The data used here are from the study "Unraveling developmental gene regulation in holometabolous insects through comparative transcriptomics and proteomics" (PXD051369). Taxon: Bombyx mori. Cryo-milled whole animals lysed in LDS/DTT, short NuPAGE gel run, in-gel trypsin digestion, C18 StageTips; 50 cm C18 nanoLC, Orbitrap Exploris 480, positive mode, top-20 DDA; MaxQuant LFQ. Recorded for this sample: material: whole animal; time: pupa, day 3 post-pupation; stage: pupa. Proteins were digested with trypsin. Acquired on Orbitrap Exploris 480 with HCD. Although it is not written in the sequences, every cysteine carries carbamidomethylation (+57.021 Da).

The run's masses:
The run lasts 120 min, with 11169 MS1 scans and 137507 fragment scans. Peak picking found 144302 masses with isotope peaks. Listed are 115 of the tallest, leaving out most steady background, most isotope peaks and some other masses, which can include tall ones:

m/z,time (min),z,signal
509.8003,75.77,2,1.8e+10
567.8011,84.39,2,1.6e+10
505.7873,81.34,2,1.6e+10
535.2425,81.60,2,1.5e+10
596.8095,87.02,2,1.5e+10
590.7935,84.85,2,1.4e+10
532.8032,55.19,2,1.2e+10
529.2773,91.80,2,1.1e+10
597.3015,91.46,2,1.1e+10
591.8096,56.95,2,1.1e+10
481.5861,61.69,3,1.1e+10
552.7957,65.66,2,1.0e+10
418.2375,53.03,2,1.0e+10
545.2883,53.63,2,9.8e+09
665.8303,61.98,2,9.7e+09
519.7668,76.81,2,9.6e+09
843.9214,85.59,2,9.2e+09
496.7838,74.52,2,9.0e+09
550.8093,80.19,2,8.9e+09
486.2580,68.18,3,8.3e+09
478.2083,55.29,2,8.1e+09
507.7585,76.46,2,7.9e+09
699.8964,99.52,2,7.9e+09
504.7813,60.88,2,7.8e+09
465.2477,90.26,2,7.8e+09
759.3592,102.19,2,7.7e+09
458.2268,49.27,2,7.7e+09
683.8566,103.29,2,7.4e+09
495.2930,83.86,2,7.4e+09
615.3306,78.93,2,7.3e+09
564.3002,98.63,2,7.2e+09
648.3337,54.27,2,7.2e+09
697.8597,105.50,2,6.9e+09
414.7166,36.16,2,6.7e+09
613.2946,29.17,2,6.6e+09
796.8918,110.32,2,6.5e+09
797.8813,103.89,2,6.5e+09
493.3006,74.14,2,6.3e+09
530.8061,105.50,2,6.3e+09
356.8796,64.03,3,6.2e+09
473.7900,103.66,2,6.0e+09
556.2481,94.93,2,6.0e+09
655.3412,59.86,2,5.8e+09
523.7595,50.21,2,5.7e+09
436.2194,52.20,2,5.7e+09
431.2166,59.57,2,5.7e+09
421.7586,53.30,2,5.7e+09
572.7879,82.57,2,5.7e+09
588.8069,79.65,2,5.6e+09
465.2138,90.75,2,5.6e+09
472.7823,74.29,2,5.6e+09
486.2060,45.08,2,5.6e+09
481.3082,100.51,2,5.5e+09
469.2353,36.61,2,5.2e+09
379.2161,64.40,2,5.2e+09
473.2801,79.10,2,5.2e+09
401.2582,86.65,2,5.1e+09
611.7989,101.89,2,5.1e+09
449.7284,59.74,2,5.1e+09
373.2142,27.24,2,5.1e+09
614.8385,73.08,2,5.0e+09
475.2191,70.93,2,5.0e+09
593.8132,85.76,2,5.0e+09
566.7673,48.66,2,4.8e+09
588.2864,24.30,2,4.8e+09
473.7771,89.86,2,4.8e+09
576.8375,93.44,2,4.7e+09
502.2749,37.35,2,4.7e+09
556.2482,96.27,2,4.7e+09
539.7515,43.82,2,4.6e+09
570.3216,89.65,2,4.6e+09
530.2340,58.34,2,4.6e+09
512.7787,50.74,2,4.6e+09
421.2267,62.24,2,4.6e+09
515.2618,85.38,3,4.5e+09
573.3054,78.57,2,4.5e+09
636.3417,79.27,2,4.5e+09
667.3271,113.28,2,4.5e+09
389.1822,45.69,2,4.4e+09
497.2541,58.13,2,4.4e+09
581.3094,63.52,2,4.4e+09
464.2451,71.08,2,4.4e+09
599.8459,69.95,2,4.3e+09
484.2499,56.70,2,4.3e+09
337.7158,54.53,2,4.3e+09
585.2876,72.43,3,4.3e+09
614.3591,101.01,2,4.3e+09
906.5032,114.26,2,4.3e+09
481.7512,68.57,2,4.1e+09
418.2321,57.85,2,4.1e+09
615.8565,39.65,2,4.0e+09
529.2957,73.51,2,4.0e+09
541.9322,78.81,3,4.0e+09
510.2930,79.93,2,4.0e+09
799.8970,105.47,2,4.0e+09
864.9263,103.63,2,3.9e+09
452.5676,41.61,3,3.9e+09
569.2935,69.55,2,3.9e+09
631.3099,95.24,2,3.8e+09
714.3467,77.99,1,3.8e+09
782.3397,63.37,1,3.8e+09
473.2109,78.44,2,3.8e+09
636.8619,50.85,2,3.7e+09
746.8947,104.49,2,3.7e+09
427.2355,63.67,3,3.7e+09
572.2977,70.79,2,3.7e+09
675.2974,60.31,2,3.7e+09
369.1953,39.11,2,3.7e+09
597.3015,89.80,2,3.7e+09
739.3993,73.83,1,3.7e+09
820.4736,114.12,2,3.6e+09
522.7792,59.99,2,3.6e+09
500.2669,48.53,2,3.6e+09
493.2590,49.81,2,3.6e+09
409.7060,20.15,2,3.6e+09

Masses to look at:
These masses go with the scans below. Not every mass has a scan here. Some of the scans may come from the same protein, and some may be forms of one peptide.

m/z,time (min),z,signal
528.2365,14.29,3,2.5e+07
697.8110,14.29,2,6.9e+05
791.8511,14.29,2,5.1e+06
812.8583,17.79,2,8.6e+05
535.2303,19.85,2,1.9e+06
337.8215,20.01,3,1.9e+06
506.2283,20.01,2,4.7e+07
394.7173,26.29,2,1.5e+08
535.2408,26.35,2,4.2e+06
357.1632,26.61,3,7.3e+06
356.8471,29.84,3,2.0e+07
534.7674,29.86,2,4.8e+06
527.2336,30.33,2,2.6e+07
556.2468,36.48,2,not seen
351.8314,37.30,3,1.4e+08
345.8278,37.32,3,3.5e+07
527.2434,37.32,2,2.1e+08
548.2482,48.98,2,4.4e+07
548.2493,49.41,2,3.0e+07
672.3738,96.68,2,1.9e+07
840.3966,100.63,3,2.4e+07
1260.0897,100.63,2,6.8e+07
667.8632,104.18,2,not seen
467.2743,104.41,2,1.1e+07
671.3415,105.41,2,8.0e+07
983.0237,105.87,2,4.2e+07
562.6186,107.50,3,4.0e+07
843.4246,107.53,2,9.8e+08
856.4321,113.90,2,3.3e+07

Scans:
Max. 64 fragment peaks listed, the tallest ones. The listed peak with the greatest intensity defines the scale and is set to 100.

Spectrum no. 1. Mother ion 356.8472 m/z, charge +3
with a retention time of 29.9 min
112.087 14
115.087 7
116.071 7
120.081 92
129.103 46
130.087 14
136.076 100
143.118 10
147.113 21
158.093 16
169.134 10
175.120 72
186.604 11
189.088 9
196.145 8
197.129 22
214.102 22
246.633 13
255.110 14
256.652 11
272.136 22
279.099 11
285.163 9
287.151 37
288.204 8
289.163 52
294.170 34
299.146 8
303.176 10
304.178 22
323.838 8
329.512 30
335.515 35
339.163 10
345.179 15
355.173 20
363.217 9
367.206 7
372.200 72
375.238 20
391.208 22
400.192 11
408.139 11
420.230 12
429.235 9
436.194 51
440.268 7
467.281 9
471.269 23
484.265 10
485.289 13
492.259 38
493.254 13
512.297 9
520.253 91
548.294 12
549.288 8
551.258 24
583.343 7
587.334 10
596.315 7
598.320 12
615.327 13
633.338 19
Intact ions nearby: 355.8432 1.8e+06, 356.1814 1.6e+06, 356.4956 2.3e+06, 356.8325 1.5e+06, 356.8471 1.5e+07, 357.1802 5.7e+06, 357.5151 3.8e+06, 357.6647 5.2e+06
Hits:
1. FRSELM[Oxidation]NR (0.99)
Source protein: Heat shock protein hsp21.4 (Hsp21.4, Q5R1P5)
Interpreted peaks: immonium R-NH3 at 112.087, immonium F at 120.081, y1-NH3 at 158.093, y1 at 175.120, y2-NH3 at 272.136, b2-NH3 at 287.151, y2 at 289.163, b2 at 304.178, parent-CH4SO+++ at 335.515, a3 at 363.217, y3-CH4SO at 372.200, b3 at 391.208, y3 at 436.194, y4-CH4SO at 485.289, a4 at 492.259, b4 at 520.253, y4 at 549.288, b5-H2O at 615.327, b5 at 633.338

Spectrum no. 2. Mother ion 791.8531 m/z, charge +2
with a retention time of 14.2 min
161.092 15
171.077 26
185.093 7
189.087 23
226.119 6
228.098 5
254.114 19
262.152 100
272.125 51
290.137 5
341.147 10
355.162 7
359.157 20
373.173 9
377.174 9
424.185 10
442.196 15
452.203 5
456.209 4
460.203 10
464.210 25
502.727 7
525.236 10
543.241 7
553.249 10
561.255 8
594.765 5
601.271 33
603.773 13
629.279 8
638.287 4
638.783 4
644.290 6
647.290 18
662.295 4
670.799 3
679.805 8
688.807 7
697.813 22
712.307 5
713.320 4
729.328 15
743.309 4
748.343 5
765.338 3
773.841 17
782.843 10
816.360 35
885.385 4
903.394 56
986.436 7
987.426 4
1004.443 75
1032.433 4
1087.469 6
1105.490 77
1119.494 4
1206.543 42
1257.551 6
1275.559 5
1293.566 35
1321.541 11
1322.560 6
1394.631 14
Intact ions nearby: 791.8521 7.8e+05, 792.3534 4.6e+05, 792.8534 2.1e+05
Hits:
1. STTSTTTSSQHSDSR (0.99)
Source protein: Heat shock protein hsp21.4 (Hsp21.4, Q5R1P5)
Interpreted peaks: a2 at 161.092, b2-H2O at 171.077, b2 at 189.087, y2 at 262.152, b3-H2O at 272.125, b3 at 290.137, b4-H2O at 359.157, b4 at 377.174, y8++ at 452.203, b5-H2O at 460.203, y4 at 464.210, y9++ at 502.727, y10++ at 553.249, b6-H2O at 561.255, b12-H2O++ at 594.765, y5 at 601.271, b12++ at 603.773, y12-H2O++ at 638.287, y12-NH3++ at 638.783, y12++ at 647.290, b7-H2O at 662.295, y13-H2O++ at 688.807, y13++ at 697.813, y6-NH3 at 712.307, y6 at 729.328, y14++ at 748.343, parent-H2O++ at 782.843, y7 at 816.360, y8-H2O at 885.385, y8 at 903.394, y9-H2O at 986.436, y9-NH3 at 987.426, y9 at 1004.443, y10-H2O at 1087.469, y10 at 1105.490, b11 at 1119.494, b12 at 1206.543, y12-H2O at 1275.559, y12 at 1293.566, b13 at 1321.541, y13 at 1394.631

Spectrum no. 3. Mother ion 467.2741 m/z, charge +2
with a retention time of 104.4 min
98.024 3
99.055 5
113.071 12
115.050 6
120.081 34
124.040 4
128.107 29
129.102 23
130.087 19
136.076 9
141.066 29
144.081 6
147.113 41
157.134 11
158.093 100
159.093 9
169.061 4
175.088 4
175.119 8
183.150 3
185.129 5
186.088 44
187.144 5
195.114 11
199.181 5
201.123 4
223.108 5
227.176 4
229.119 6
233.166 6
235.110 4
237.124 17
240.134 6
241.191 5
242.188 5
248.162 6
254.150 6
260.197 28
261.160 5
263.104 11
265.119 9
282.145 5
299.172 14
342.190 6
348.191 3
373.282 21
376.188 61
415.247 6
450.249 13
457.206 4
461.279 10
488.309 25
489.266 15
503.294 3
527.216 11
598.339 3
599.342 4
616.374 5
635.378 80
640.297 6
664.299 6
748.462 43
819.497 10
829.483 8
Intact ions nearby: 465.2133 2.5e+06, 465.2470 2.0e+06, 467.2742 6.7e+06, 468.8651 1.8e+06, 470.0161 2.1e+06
Hits:
1. NALFDLLK (0.99)
Source protein: Uncharacterized protein (A0A8R1WMA7)
Interpreted peaks: immonium F at 120.081, y1-H2O at 129.102, y1-NH3 at 130.087, y1 at 147.113, internal AL-CO at 157.134, a2 at 158.093, b2-NH3 at 169.061, internal AL at 185.129, b2 at 186.088, internal LL-CO at 199.181, internal DL-CO at 201.123, internal LL at 227.176, internal DL at 229.119, internal LF-CO at 233.166, internal FD-CO at 235.110, y2-H2O at 242.188, y2 at 260.197, internal LF at 261.160, internal FD at 263.104, b3-NH3 at 282.145, b3 at 299.172, y3 at 373.282, internal LFD at 376.188, y4 at 488.309, y5 at 635.378, y6 at 748.462, y7 at 819.497

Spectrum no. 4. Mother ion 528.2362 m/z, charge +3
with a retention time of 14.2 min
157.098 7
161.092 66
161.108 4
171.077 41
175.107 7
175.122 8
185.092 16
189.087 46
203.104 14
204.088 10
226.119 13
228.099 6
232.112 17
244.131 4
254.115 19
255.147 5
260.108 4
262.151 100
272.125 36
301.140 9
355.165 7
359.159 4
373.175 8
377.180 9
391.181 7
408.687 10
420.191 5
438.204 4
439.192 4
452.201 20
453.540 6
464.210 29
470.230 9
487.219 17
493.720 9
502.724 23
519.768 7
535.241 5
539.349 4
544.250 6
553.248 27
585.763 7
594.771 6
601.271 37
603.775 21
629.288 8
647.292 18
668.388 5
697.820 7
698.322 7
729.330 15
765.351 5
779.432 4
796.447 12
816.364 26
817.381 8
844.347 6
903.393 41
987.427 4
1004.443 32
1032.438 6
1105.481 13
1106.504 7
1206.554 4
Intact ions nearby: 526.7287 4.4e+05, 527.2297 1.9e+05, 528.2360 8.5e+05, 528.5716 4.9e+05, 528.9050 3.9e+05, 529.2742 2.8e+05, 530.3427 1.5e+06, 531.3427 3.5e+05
Same neutral mass as scan 2, in a different charge state and at about the same time. Recurring here: scan 2's y8, y8++, y9, y9++, y10, y10++, y12++ and y13++.
Hits:
1. STTSTTTSSQHSDSR (0.99)
Source protein: Heat shock protein hsp21.4 (Hsp21.4, Q5R1P5)
Interpreted peaks: a2 at 161.092, b2-H2O at 171.077, internal TT-CO at 175.107, y1 at 175.122, internal TT-H2O at 185.092, b2 at 189.087, internal TT at 203.104, y2 at 262.151, b3-H2O at 272.125, y5++ at 301.140, b4-H2O at 359.159, y3 at 377.180, internal TTST at 391.181, y7++ at 408.687, y8++ at 452.201, y4 at 464.210, y9-H2O++ at 493.720, y9++ at 502.724, y10-H2O++ at 544.250, y10++ at 553.248, b12-H2O++ at 594.771, y5 at 601.271, b12++ at 603.775, y12++ at 647.292, y13++ at 697.820, y13++ iso1 at 698.322, y6 at 729.330, y7 at 816.364, y8 at 903.393, y9-NH3 at 987.427, y9 at 1004.443, y10 at 1105.481, y11 at 1206.554

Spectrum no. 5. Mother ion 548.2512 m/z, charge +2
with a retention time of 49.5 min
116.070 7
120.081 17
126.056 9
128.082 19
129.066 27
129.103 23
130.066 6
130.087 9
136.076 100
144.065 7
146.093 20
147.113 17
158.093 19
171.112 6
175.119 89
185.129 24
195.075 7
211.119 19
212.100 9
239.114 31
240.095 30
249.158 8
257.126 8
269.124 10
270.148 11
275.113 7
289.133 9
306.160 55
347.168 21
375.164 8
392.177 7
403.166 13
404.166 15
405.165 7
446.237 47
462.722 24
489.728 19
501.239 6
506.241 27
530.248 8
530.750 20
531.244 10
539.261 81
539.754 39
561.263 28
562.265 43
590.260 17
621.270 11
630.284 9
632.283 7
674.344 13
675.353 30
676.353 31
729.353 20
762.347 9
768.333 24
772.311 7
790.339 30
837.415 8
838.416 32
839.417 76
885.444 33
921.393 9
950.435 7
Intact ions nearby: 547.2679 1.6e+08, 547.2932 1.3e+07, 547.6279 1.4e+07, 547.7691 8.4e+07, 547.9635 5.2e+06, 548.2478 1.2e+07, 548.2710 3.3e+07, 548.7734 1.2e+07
Hits:
1. [Acetyl]-ERFDAEMR (0.40)
2. something else (0.60)
Source protein: Heat shock protein hsp21.4 (Hsp21.4, Q5R1P5), if the peptide is right
Interpreted peaks: immonium F at 120.081, a1 at 144.065, y1-NH3 at 158.093, y1 at 175.119, y2-NH3 at 289.133, y2 at 306.160, y7++ at 462.722, y4 at 506.241, a4 at 562.265, b4 at 590.260, y5 at 621.270, a6 at 762.347, y6 at 768.333, b6 at 790.339

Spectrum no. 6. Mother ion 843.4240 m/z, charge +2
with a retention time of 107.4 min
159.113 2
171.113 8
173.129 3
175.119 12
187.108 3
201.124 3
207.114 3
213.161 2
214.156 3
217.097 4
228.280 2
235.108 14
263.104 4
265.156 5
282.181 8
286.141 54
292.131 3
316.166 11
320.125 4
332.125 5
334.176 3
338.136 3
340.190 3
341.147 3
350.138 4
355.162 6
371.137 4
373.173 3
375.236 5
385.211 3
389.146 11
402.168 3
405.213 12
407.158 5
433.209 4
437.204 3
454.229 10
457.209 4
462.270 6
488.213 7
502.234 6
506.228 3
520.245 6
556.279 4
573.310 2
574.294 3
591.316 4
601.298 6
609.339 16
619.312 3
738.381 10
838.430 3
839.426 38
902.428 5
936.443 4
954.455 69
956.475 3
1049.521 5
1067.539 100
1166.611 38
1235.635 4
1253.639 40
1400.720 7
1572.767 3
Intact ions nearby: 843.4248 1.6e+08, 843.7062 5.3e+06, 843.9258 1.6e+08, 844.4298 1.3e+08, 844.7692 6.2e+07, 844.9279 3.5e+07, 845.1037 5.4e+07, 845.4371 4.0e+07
Hits:
1. LGDFSVIDTEFSSIR (0.99)
Source protein: Heat shock protein hsp21.4 (Hsp21.4, Q5R1P5)
Interpreted peaks: internal SV-CO at 159.113, b2 at 171.113, internal SI-CO at 173.129, y1 at 175.119, internal SV at 187.108, internal SI at 201.124, internal FS-CO at 207.114, internal VI at 213.161, internal FS-H2O at 217.097, internal FS at 235.108, internal DF at 263.104, b3 at 286.141, internal FSV-H2O at 316.166, internal GDF at 320.125, internal DFS-H2O at 332.125, internal FSV at 334.176, internal DFS at 350.138, y3 at 375.236, a4 at 405.213, internal GDFS at 407.158, b4 at 433.209, y4 at 462.270, b5-H2O at 502.234, b5 at 520.245, a6 at 591.316, b6-H2O at 601.298, y5 at 609.339, b6 at 619.312, y6 at 738.381, y7 at 839.426, y8-H2O at 936.443, y8 at 954.455, y9-H2O at 1049.521, y9 at 1067.539, y10 at 1166.611, y11-H2O at 1235.635, y11 at 1253.639, y12 at 1400.720, y14 at 1572.767

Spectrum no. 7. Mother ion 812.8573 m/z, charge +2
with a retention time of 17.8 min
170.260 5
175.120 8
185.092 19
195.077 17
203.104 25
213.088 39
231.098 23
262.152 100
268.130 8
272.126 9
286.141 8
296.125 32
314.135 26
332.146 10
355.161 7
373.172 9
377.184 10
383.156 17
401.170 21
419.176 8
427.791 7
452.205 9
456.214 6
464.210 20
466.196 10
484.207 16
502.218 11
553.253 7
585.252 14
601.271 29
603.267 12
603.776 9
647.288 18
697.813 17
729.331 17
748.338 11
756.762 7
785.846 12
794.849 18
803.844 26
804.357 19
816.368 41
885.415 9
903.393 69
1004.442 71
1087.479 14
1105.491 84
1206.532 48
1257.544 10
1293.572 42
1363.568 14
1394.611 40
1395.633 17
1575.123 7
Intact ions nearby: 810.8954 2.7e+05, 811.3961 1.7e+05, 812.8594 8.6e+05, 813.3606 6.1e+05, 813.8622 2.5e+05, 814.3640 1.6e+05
Relative to scan 2, the neutral mass is about 42.01 Da heavier. Shared peaks include that scan's y9, y10, y10++, y12, y12++, y13, y13++ and y14++. Moved by the same mass: scan 2's b2 to 231.098, b3 to 332.146, b4 to 419.176, b13 to 1363.568.
Hits:
1. [Acetyl]-STTSTTTSSQHSDSR (0.90)
Source protein: Heat shock protein hsp21.4 (Hsp21.4, Q5R1P5)
Interpreted peaks: y1 at 175.120, a2 at 203.104, b2-H2O at 213.088, b2 at 231.098, y2 at 262.152, b3-H2O at 314.135, b3 at 332.146, y3 at 377.184, b4-H2O at 401.170, b4 at 419.176, y8++ at 452.205, y4 at 464.210, b5-H2O at 502.218, y10++ at 553.253, y5 at 601.271, b6-H2O at 603.267, y11++ at 603.776, y12++ at 647.288, y13++ at 697.813, y6 at 729.331, y14++ at 748.338, parent-H2O++ at 803.844, y7 at 816.368, y8 at 903.393, y9 at 1004.442, y10-H2O at 1087.479, y10 at 1105.491, y11 at 1206.532, y12 at 1293.572, b13 at 1363.568, y13 at 1394.611

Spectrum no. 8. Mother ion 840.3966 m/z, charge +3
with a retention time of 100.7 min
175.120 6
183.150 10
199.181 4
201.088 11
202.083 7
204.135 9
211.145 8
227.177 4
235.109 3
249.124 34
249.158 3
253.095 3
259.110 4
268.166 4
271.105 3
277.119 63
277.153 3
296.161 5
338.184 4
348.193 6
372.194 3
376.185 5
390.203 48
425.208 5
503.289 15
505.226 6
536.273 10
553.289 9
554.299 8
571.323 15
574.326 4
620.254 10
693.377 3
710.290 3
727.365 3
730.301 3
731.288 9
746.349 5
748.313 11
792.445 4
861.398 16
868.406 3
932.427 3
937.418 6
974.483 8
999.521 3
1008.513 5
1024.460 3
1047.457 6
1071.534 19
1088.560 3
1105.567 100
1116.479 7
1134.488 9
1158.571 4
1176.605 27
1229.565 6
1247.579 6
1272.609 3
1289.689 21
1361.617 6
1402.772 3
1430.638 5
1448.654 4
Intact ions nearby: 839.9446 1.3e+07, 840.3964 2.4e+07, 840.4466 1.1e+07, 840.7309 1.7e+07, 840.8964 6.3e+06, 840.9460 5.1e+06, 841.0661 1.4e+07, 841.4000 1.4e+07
Hits:
1. [Gln->pyro-Glu]-QLAEPSHWDSLNSPLIQDEGDGK (0.99)
Source protein: Heat shock protein hsp21.4 (Hsp21.4, Q5R1P5)
Interpreted peaks: y2 at 204.135, a3 at 268.166, b3 at 296.161, y4 at 376.185, b4 at 425.208, y5 at 505.226, y10++ at 536.273, y6 at 620.254, internal PSHWDS at 710.290, y7-H2O at 730.301, y7-NH3 at 731.288, b7 at 746.349, y7 at 748.313, y8 at 861.398, b8 at 932.427, y9 at 974.483, b9 at 1047.457, y10 at 1071.534, b10-H2O at 1116.479, b10 at 1134.488, y11 at 1158.571, b11-H2O at 1229.565, b11 at 1247.579, y12 at 1272.609, b12 at 1361.617, b13-H2O at 1430.638, b13 at 1448.654

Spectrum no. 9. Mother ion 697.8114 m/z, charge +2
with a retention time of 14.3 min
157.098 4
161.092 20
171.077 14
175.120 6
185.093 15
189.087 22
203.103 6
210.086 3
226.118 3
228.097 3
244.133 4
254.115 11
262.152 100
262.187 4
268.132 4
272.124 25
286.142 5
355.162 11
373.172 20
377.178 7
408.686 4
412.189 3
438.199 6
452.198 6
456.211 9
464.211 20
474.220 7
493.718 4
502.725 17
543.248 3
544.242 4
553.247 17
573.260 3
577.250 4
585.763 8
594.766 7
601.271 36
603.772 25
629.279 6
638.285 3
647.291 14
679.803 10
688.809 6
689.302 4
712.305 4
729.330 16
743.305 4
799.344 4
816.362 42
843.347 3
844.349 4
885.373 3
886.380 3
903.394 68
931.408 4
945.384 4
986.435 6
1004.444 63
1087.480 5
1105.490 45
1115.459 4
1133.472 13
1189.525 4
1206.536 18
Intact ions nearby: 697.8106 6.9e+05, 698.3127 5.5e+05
Against scan 4, this peptide measures about 188.08 Da lighter. The two peak together, so the shorter may have broken off the longer in the ion source. Recurring here: that scan's y8, y8++, y9, y9++, y10, y10++, y11 and y12++. Moved by the same mass, divided by the ion's charge: that scan's y13++ to 603.772 (y11++ here).
Hits:
1. TSTTTSSQHSDSR (0.99)
Source protein: Heat shock protein hsp21.4 (Hsp21.4, Q5R1P5)
Interpreted peaks: a2 at 161.092, b2-H2O at 171.077, y1 at 175.120, internal TT-H2O at 185.093, b2 at 189.087, internal TT at 203.103, y2 at 262.152, b3-H2O at 272.124, b4-H2O at 373.172, y3 at 377.178, y7++ at 408.686, y8++ at 452.198, y4 at 464.211, b5-H2O at 474.220, y9-H2O++ at 493.718, y9++ at 502.725, y10-H2O++ at 544.242, y10++ at 553.247, y11-H2O++ at 594.766, y5 at 601.271, y11++ at 603.772, y12-H2O++ at 638.285, y12++ at 647.291, parent-H2O++ at 688.809, parent-NH3++ at 689.302, y6-NH3 at 712.305, y6 at 729.330, y7 at 816.362, y8 at 903.394, b9 at 931.408, y9-H2O at 986.435, y9 at 1004.444, y10-H2O at 1087.480, y10 at 1105.490, b11-H2O at 1115.459, b11 at 1133.472, y11 at 1206.536

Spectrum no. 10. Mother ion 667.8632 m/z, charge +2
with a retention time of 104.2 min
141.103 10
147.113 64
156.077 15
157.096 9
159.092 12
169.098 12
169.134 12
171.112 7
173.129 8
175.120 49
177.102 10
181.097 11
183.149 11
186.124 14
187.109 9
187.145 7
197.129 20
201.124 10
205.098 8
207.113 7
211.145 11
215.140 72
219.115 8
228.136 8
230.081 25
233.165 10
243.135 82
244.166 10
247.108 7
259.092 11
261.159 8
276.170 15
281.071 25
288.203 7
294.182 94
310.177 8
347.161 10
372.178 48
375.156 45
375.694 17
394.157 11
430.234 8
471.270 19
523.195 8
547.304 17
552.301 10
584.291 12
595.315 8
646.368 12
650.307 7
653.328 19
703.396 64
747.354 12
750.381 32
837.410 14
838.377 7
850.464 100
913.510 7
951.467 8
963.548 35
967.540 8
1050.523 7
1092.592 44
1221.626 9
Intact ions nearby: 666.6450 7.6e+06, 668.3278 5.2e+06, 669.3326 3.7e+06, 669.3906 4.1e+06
Hits:
1. LEEIFGVQMLR (0.99)
Source protein: Uncharacterized protein (A0A8R1WMA7)
Interpreted peaks: internal GV at 157.096, y1 at 175.120, internal FG-CO at 177.102, internal FG at 205.098, a2 at 215.140, internal VQ at 228.136, internal IF-CO at 233.165, b2 at 243.135, internal EE at 259.092, internal IF at 261.159, y2 at 288.203, b3 at 372.178, y4 at 547.304, y5 at 646.368, y6 at 703.396, y7 at 850.464, y8 at 963.548, y9 at 1092.592, y10 at 1221.626

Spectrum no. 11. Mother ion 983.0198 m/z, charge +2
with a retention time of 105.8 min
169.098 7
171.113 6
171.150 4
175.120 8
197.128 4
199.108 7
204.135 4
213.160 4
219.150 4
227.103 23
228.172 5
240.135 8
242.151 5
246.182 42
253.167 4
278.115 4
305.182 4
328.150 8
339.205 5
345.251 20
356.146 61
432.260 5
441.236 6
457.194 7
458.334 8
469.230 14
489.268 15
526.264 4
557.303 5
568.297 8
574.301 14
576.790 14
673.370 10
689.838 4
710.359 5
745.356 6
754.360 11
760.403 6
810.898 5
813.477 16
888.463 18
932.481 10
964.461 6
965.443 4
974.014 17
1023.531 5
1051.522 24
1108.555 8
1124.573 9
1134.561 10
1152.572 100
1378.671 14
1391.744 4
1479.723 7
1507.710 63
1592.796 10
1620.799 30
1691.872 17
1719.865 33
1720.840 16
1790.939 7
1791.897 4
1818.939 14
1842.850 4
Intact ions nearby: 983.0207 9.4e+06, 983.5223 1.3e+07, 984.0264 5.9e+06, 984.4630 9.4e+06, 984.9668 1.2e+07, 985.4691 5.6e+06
Hits: not identified

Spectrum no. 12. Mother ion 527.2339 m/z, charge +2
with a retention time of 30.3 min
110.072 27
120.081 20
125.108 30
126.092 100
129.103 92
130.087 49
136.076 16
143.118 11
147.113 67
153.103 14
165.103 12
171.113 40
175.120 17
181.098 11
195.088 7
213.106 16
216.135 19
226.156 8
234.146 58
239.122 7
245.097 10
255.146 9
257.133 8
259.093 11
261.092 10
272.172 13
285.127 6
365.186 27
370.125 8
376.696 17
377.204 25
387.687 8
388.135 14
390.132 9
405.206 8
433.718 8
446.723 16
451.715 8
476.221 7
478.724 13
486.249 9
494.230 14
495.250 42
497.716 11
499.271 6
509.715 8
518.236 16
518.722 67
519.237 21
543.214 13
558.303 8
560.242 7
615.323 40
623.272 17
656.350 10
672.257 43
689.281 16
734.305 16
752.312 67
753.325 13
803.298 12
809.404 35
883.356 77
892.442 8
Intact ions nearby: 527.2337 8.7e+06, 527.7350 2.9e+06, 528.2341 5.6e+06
Hits:
1. [Acetyl]-KMEEEMSK (0.90)
Source protein: Heat shock protein hsp21.4 (Hsp21.4, Q5R1P5)
Interpreted peaks: y1-H2O at 129.103, y1-NH3 at 130.087, a1 at 143.118, y1 at 147.113, b1 at 171.113, y2-H2O at 216.135, y2 at 234.146, internal EE at 259.093, internal ME at 261.092, b2-NH3 at 285.127, y3 at 365.186, internal EEE-H2O at 370.125, internal EEE at 388.135, internal MEE at 390.132, y4-H2O at 476.221, y4 at 494.230, parent-NH3++ at 518.722, b4-NH3 at 543.214, b4 at 560.242, y5 at 623.272, b5-NH3 at 672.257, b5 at 689.281, y6-H2O at 734.305, y6 at 752.312, b6-NH3 at 803.298, y7 at 883.356

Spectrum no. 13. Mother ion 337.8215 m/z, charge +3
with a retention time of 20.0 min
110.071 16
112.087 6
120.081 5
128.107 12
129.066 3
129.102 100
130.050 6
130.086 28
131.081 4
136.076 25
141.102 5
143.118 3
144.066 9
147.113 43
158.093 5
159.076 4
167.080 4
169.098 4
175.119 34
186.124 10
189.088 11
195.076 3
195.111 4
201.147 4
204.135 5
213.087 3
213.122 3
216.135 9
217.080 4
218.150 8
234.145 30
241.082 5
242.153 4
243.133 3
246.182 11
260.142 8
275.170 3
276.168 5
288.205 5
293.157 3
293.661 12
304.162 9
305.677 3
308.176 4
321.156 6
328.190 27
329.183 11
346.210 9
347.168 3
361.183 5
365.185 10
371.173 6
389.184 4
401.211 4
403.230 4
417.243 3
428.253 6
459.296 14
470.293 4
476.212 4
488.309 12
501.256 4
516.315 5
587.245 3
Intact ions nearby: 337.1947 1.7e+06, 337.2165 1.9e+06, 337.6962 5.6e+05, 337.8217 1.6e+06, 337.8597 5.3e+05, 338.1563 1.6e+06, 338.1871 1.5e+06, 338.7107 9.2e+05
Compared with scan 12, this peptide measures about 42.01 Da lighter. Recurring here: scan 12's y1, y2 and y3.
Hits:
1. KMEEEMSK (0.95)
Source protein: Heat shock protein hsp21.4 (Hsp21.4, Q5R1P5)
Interpreted peaks: y1-H2O at 129.102, y1-NH3 at 130.086, y1 at 147.113, y2-H2O at 216.135, y2 at 234.145, b2 at 260.142, y3 at 365.185, b3-H2O at 371.173, b3 at 389.184, y4-H2O at 476.212

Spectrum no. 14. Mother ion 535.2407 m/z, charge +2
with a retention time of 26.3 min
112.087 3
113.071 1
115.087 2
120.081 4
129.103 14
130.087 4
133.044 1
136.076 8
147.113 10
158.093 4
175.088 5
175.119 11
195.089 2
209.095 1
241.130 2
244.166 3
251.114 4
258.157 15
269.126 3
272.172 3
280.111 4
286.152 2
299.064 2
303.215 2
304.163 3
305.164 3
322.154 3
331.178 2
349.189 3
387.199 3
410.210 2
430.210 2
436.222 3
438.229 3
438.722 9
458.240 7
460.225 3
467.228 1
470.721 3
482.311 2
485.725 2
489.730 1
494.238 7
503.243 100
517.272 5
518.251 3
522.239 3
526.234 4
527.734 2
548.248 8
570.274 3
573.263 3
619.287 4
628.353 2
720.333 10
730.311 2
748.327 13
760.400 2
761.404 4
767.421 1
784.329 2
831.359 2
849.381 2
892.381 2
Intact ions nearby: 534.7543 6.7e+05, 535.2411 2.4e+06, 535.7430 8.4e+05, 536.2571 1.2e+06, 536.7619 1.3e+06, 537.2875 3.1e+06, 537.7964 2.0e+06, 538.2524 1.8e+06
Hits:
1. ERFDAEM[Oxidation]R (0.99)
Source protein: Heat shock protein hsp21.4 (Hsp21.4, Q5R1P5)
Interpreted peaks: immonium R-NH3 at 112.087, immonium F at 120.081, y1-NH3 at 158.093, y1 at 175.119, a2 at 258.157, b2-NH3 at 269.126, b2 at 286.152, y2 at 322.154, y3-CH4SO at 387.199, y7-CH4SO++ at 438.722, y4-CH4SO at 458.240, y7++ at 470.721, parent-CH4SO++ at 503.243, y4 at 522.239, parent-H2O++ at 526.234, b4 at 548.248, y5-CH4SO at 573.263, b5 at 619.287, a6 at 720.333, b6-H2O at 730.311, b6 at 748.327, y6 at 784.329

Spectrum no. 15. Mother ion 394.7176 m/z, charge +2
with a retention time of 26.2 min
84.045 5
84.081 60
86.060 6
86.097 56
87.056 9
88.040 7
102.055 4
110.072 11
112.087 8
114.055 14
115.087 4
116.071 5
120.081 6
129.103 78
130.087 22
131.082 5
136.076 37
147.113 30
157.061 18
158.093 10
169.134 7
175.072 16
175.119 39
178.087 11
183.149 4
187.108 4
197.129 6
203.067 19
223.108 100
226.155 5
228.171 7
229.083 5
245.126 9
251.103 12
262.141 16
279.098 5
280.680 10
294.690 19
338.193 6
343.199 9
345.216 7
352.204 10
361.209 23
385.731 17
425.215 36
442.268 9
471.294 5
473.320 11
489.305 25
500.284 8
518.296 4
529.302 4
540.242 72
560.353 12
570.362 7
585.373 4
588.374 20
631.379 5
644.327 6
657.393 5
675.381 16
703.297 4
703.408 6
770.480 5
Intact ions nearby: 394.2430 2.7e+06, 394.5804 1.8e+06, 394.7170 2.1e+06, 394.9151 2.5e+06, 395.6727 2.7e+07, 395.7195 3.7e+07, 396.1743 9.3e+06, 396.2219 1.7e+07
Hits:
1. [Acetyl]-ADSGLKR (0.90)
Source protein: Heat shock protein hsp21.4 (Hsp21.4, Q5R1P5)
Interpreted peaks: immonium K-NH3 at 84.081, a1 at 86.060, immonium L/I at 86.097, immonium D at 88.040, immonium R-NH3 at 112.087, b1 at 114.055, y1-NH3 at 158.093, y1 at 175.119, b2 at 229.083, y5++ at 280.680, y6++ at 338.193, y4 at 473.320, y5 at 560.353, y6 at 675.381
Likely also present: KSPVLSPKPTK, charge 3, m/z 394.58; its peaks: y1 at 147.113, y3 at 345.216, y5 at 570.362, y6 at 657.393, y7 at 770.480

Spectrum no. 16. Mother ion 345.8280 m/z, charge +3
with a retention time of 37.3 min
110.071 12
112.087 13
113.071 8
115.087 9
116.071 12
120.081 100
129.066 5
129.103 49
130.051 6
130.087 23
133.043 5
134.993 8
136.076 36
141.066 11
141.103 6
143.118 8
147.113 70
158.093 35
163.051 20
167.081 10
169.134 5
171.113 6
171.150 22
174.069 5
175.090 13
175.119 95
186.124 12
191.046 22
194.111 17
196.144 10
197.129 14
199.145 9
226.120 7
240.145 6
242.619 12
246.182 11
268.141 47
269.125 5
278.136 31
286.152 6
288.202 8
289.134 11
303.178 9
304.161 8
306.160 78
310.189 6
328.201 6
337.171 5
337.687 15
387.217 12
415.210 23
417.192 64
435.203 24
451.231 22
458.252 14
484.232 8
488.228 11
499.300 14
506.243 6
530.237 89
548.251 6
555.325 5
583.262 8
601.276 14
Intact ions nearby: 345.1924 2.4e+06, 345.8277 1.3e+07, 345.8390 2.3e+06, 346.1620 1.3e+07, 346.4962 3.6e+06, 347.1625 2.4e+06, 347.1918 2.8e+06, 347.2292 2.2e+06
Hits:
1. ERFD[Dehydrated]AEMR (0.85)
2. something else (0.15)
Source protein: Heat shock protein hsp21.4 (Hsp21.4, Q5R1P5)
Interpreted peaks: immonium R-NH3 at 112.087, immonium F at 120.081, y1-NH3 at 158.093, y1 at 175.119, b2-H2O at 268.141, b2-NH3 at 269.125, b2 at 286.152, y2-NH3 at 289.134, y2 at 306.160, b3-H2O at 415.210, y3-H2O at 417.192, y3 at 435.203, y4-H2O at 488.228, y4 at 506.243, b4 at 530.237, b5-H2O at 583.262, b5 at 601.276

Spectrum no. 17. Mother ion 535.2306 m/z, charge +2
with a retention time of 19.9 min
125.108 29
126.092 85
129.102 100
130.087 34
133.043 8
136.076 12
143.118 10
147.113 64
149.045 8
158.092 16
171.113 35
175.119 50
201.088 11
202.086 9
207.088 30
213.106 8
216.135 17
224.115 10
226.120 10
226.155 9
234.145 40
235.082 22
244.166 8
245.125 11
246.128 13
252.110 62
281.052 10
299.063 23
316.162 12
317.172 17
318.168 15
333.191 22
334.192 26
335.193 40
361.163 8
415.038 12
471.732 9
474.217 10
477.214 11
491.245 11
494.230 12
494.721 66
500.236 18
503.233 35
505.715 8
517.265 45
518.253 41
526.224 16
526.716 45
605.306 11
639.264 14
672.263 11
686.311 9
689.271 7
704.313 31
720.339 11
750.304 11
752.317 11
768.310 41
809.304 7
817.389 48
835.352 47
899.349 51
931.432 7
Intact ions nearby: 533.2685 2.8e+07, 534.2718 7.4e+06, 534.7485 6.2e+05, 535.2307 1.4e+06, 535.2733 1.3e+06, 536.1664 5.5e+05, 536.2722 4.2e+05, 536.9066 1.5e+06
Relative to scan 12, this peptide measures about 15.99 Da heavier. The peaks in common include that scan's b1, y1 and y2. Moved by the same mass: that scan's y5 to 639.264, y6 to 768.310, y7 to 899.349.
Hits:
1. [Acetyl]-KMEEEM[Oxidation]SK (0.90)
Source protein: Heat shock protein hsp21.4 (Hsp21.4, Q5R1P5)
Interpreted peaks: y1-H2O at 129.102, y1-NH3 at 130.087, a1 at 143.118, y1 at 147.113, b1 at 171.113, y2-H2O at 216.135, y2 at 234.145, parent-CH4SO++ at 503.233, parent-H2O++ at 526.224, parent-NH3++ at 526.716, y5 at 639.264, y6-CH4SO at 704.313, y6-H2O at 750.304, y6 at 768.310, y7-CH4SO at 835.352, y7 at 899.349

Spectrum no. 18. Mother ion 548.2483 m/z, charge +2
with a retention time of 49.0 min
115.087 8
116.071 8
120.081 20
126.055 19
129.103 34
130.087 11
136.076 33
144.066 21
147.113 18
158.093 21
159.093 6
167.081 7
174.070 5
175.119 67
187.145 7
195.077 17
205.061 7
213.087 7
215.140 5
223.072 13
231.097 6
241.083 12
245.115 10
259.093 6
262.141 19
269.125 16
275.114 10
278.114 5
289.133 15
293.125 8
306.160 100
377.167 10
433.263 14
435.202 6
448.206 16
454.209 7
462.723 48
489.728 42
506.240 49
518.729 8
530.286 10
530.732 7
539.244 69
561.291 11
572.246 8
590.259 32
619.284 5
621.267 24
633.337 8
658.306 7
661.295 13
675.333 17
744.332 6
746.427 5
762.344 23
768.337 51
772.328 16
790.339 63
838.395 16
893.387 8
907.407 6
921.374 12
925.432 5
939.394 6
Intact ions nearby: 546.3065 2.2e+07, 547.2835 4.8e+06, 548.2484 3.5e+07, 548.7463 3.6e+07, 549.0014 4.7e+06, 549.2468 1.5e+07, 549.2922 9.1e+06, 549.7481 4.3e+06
Relative to scan 16, this peptide measures about 60.02 Da heavier. Recurring here: that scan's y1, y2, y3 and y4. Shifted by that mass: scan 16's b4 to 590.259, b5 to 661.295.
Hits:
1. [Acetyl]-ERFDAEMR (0.85)
2. something else (0.15)
Source protein: Heat shock protein hsp21.4 (Hsp21.4, Q5R1P5)
Interpreted peaks: immonium F at 120.081, a1 at 144.066, y1-NH3 at 158.093, y1 at 175.119, y2-NH3 at 289.133, y2 at 306.160, y3 at 435.202, y7-NH3++ at 454.209, y7++ at 462.723, y4 at 506.240, parent-H2O++ at 539.244, b4-H2O at 572.246, b4 at 590.259, y5 at 621.267, b5 at 661.295, a6 at 762.344, y6 at 768.337, b6-H2O at 772.328, b6 at 790.339, a7 at 893.387, y7-NH3 at 907.407, b7 at 921.374

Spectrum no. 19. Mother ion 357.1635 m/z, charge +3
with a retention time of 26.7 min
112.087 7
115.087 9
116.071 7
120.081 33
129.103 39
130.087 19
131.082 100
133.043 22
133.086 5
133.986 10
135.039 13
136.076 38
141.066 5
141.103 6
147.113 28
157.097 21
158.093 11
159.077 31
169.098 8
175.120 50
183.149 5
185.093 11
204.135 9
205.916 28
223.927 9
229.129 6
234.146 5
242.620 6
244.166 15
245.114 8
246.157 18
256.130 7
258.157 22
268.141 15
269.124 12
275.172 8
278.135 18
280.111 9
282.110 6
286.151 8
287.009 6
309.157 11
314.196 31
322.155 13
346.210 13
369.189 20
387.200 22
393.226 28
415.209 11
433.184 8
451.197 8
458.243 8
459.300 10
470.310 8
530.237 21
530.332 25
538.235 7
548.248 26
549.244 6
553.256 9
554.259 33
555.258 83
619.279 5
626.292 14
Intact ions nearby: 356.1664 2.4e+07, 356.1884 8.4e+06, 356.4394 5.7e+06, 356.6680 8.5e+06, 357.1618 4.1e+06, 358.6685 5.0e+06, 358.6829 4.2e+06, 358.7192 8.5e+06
The same neutral mass as scan 14, in a different charge state and at about the same time. Recurring here: scan 14's b2, b4, b5, y1 and y2.
Hits:
1. ERFDAEM[Oxidation]R (0.99)
Source protein: Heat shock protein hsp21.4 (Hsp21.4, Q5R1P5)
Interpreted peaks: immonium R-NH3 at 112.087, immonium F at 120.081, y1-NH3 at 158.093, y1 at 175.120, a2 at 258.157, b2-H2O at 268.141, b2-NH3 at 269.124, b2 at 286.151, y2 at 322.155, y3-CH4SO at 387.200, b3-H2O at 415.209, y3-H2O at 433.184, y3 at 451.197, b4-H2O at 530.237, b4 at 548.248, b5 at 619.279

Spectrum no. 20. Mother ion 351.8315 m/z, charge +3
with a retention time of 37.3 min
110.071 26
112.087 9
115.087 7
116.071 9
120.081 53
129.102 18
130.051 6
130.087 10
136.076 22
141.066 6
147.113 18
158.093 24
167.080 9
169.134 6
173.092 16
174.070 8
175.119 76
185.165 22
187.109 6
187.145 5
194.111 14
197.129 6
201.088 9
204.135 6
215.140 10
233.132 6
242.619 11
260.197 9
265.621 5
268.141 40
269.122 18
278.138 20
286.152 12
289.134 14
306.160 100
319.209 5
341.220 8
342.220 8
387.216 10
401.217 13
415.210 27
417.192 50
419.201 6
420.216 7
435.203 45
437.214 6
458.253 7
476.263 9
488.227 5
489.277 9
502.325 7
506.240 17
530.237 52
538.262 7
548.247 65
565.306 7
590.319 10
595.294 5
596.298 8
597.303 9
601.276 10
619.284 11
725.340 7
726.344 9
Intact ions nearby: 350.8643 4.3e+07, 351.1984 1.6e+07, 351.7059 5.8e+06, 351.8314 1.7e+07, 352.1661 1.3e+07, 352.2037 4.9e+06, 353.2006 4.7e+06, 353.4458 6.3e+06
Against scan 14, the neutral mass is about 15.99 Da lighter. Recurring here: scan 14's b2, b4, b5 and y1. Shifted by that mass: scan 14's y2 to 306.160, y4 to 506.240.
Hits:
1. ERFDAEMR (0.99)
Source protein: Heat shock protein hsp21.4 (Hsp21.4, Q5R1P5)
Interpreted peaks: immonium R-NH3 at 112.087, immonium F at 120.081, y1-NH3 at 158.093, internal AE-CO at 173.092, y1 at 175.119, internal AE at 201.088, b4-H2O++ at 265.621, b2-H2O at 268.141, b2-NH3 at 269.122, b2 at 286.152, y2-NH3 at 289.134, y2 at 306.160, b3-H2O at 415.210, y3-H2O at 417.192, internal RFD at 419.201, y3 at 435.203, y4-H2O at 488.227, y4 at 506.240, b4-H2O at 530.237, b4 at 548.247, b5-H2O at 601.276, b5 at 619.284

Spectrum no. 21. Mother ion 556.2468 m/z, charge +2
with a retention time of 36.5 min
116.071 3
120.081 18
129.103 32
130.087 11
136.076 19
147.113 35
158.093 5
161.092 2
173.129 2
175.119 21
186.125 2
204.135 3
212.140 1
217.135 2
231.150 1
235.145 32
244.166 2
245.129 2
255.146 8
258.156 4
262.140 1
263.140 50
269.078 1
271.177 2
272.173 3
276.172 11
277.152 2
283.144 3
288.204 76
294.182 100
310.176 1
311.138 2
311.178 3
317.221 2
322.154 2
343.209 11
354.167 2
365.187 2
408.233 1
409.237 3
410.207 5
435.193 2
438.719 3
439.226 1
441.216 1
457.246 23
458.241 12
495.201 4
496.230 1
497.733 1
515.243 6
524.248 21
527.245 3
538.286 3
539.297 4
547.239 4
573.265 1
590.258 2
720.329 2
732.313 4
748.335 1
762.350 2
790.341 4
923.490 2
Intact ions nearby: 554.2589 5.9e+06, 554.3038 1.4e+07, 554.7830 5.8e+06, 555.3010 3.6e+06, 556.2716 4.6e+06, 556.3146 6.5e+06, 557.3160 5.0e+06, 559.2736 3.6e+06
Hits: none found

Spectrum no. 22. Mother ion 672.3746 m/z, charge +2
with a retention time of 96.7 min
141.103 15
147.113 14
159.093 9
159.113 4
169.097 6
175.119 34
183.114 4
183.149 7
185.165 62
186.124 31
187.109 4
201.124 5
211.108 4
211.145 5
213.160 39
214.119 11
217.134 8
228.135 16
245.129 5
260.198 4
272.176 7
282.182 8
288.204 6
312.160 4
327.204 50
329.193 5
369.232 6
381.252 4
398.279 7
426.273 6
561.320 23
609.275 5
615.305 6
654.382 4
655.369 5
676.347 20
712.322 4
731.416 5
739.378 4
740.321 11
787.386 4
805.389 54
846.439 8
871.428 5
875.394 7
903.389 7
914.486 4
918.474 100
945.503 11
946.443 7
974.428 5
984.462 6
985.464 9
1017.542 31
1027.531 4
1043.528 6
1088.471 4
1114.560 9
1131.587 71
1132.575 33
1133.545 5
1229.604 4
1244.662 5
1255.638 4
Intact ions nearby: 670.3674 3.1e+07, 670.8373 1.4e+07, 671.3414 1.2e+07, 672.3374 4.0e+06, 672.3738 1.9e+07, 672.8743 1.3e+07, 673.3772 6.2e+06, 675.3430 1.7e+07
Hits:
1. VLNVLEDCIIR (0.99)
Source protein: Uncharacterized protein (A0A8R1WMA7)
Interpreted peaks: y1 at 175.119, a2 at 185.165, internal NV-CO at 186.124, b2 at 213.160, internal NV at 214.119, internal LN at 228.135, y2 at 288.204, b3 at 327.204, a4 at 398.279, b4 at 426.273, y4 at 561.320, y5 at 676.347, y6-H2O at 787.386, y6 at 805.389, y7 at 918.474, y8 at 1017.542, y9-NH3 at 1114.560, y9 at 1131.587, y10 at 1244.662

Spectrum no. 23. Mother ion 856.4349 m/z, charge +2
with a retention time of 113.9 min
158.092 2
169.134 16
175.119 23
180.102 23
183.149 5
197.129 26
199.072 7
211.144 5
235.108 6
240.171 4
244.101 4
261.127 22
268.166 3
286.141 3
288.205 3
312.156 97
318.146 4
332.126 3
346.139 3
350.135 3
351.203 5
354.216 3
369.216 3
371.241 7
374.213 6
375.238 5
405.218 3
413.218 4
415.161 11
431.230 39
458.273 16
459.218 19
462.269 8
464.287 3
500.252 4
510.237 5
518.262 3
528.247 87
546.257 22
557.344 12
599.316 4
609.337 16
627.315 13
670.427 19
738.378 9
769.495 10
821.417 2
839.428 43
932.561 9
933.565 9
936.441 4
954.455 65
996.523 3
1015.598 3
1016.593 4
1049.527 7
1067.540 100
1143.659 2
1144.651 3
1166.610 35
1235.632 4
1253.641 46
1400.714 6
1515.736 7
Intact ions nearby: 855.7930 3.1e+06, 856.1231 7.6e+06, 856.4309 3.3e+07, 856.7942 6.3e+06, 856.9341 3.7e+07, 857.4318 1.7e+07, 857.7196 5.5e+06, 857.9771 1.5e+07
Relative to scan 6, this peptide measures about 26.02 Da heavier. Shared peaks include scan 6's y5, y6, y7, y8, y9, y10, y11 and y12. Shifted by that mass: that scan's b2 to 197.129, b3 to 312.156, b5 to 546.257.
Hits:
1. [Delta:H(2)C(2)]-LGDFSVIDTEFSSIR (0.90)
Source protein: Heat shock protein hsp21.4 (Hsp21.4, Q5R1P5)
Interpreted peaks: y1-NH3 at 158.092, a2 at 169.134, y1 at 175.119, b2 at 197.129, internal FS at 235.108, y2 at 288.205, b3 at 312.156, internal DFS-H2O at 332.126, internal DFS at 350.135, y3 at 375.238, y4 at 462.269, a5 at 518.262, b5-H2O at 528.247, b5 at 546.257, y5 at 609.337, y6 at 738.378, y7-H2O at 821.417, y7 at 839.428, y8-H2O at 936.441, y8 at 954.455, y9-H2O at 1049.527, y9 at 1067.540, y10 at 1166.610, y11-H2O at 1235.632, y11 at 1253.641, y12 at 1400.714, y13 at 1515.736

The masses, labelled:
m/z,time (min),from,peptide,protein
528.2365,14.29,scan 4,STTSTTTSSQHSDSR,Hsp21.4
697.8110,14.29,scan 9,TSTTTSSQHSDSR,Hsp21.4
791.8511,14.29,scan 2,STTSTTTSSQHSDSR,Hsp21.4
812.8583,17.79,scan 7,[Acetyl]-STTSTTTSSQHSDSR,Hsp21.4
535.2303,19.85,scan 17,[Acetyl]-KMEEEM[Oxidation]SK,Hsp21.4
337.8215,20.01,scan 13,KMEEEMSK,Hsp21.4
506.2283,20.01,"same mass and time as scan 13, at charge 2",KMEEEMSK,Hsp21.4
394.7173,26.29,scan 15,[Acetyl]-ADSGLKR,Hsp21.4
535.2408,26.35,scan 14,ERFDAEM[Oxidation]R,Hsp21.4
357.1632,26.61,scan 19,ERFDAEM[Oxidation]R,Hsp21.4
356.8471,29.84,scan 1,FRSELM[Oxidation]NR,Hsp21.4
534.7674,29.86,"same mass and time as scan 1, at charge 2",FRSELM[Oxidation]NR,Hsp21.4
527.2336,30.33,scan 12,[Acetyl]-KMEEEMSK,Hsp21.4
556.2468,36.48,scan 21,unlabelled,-
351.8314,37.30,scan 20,ERFDAEMR,Hsp21.4
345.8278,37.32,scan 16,ERFD[Dehydrated]AEMR,Hsp21.4
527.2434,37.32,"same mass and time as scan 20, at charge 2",ERFDAEMR,Hsp21.4
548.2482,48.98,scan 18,[Acetyl]-ERFDAEMR,Hsp21.4
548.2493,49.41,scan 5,[Acetyl]-ERFDAEMR (only a guess),"Hsp21.4, if the peptide is right"
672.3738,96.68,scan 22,VLNVLEDCIIR,Uncharacterized protein (A0A8R1WMA7)
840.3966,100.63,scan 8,[Gln->pyro-Glu]-QLAEPSHWDSLNSPLIQDEGDGK,Hsp21.4
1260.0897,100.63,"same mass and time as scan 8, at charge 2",[Gln->pyro-Glu]-QLAEPSHWDSLNSPLIQDEGDGK,Hsp21.4
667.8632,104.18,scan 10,LEEIFGVQMLR,Uncharacterized protein (A0A8R1WMA7)
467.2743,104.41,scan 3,NALFDLLK,Uncharacterized protein (A0A8R1WMA7)
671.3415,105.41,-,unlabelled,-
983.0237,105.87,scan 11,unlabelled,-
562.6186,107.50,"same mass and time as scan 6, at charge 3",LGDFSVIDTEFSSIR,Hsp21.4
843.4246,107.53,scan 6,LGDFSVIDTEFSSIR,Hsp21.4
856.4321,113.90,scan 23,[Delta:H(2)C(2)]-LGDFSVIDTEFSSIR,Hsp21.4

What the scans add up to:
- Scans 1, 2, 4, 6, 7, 8, 9, 12, 13, 14, 15, 16, 17, 18, 19, 20 and 23: 8 peptides of Heat shock protein hsp21.4 (Hsp21.4, Q5R1P5). These scans cover residues 2-8, 14-52 and 60-97 of its 187 residues. Scan 5 may belong here too.
- Scans 3, 10 and 22: 3 peptides of Uncharacterized protein (A0A8R1WMA7). These scans cover residues 622-632, 830-837 and 962-972 of its 1194 residues.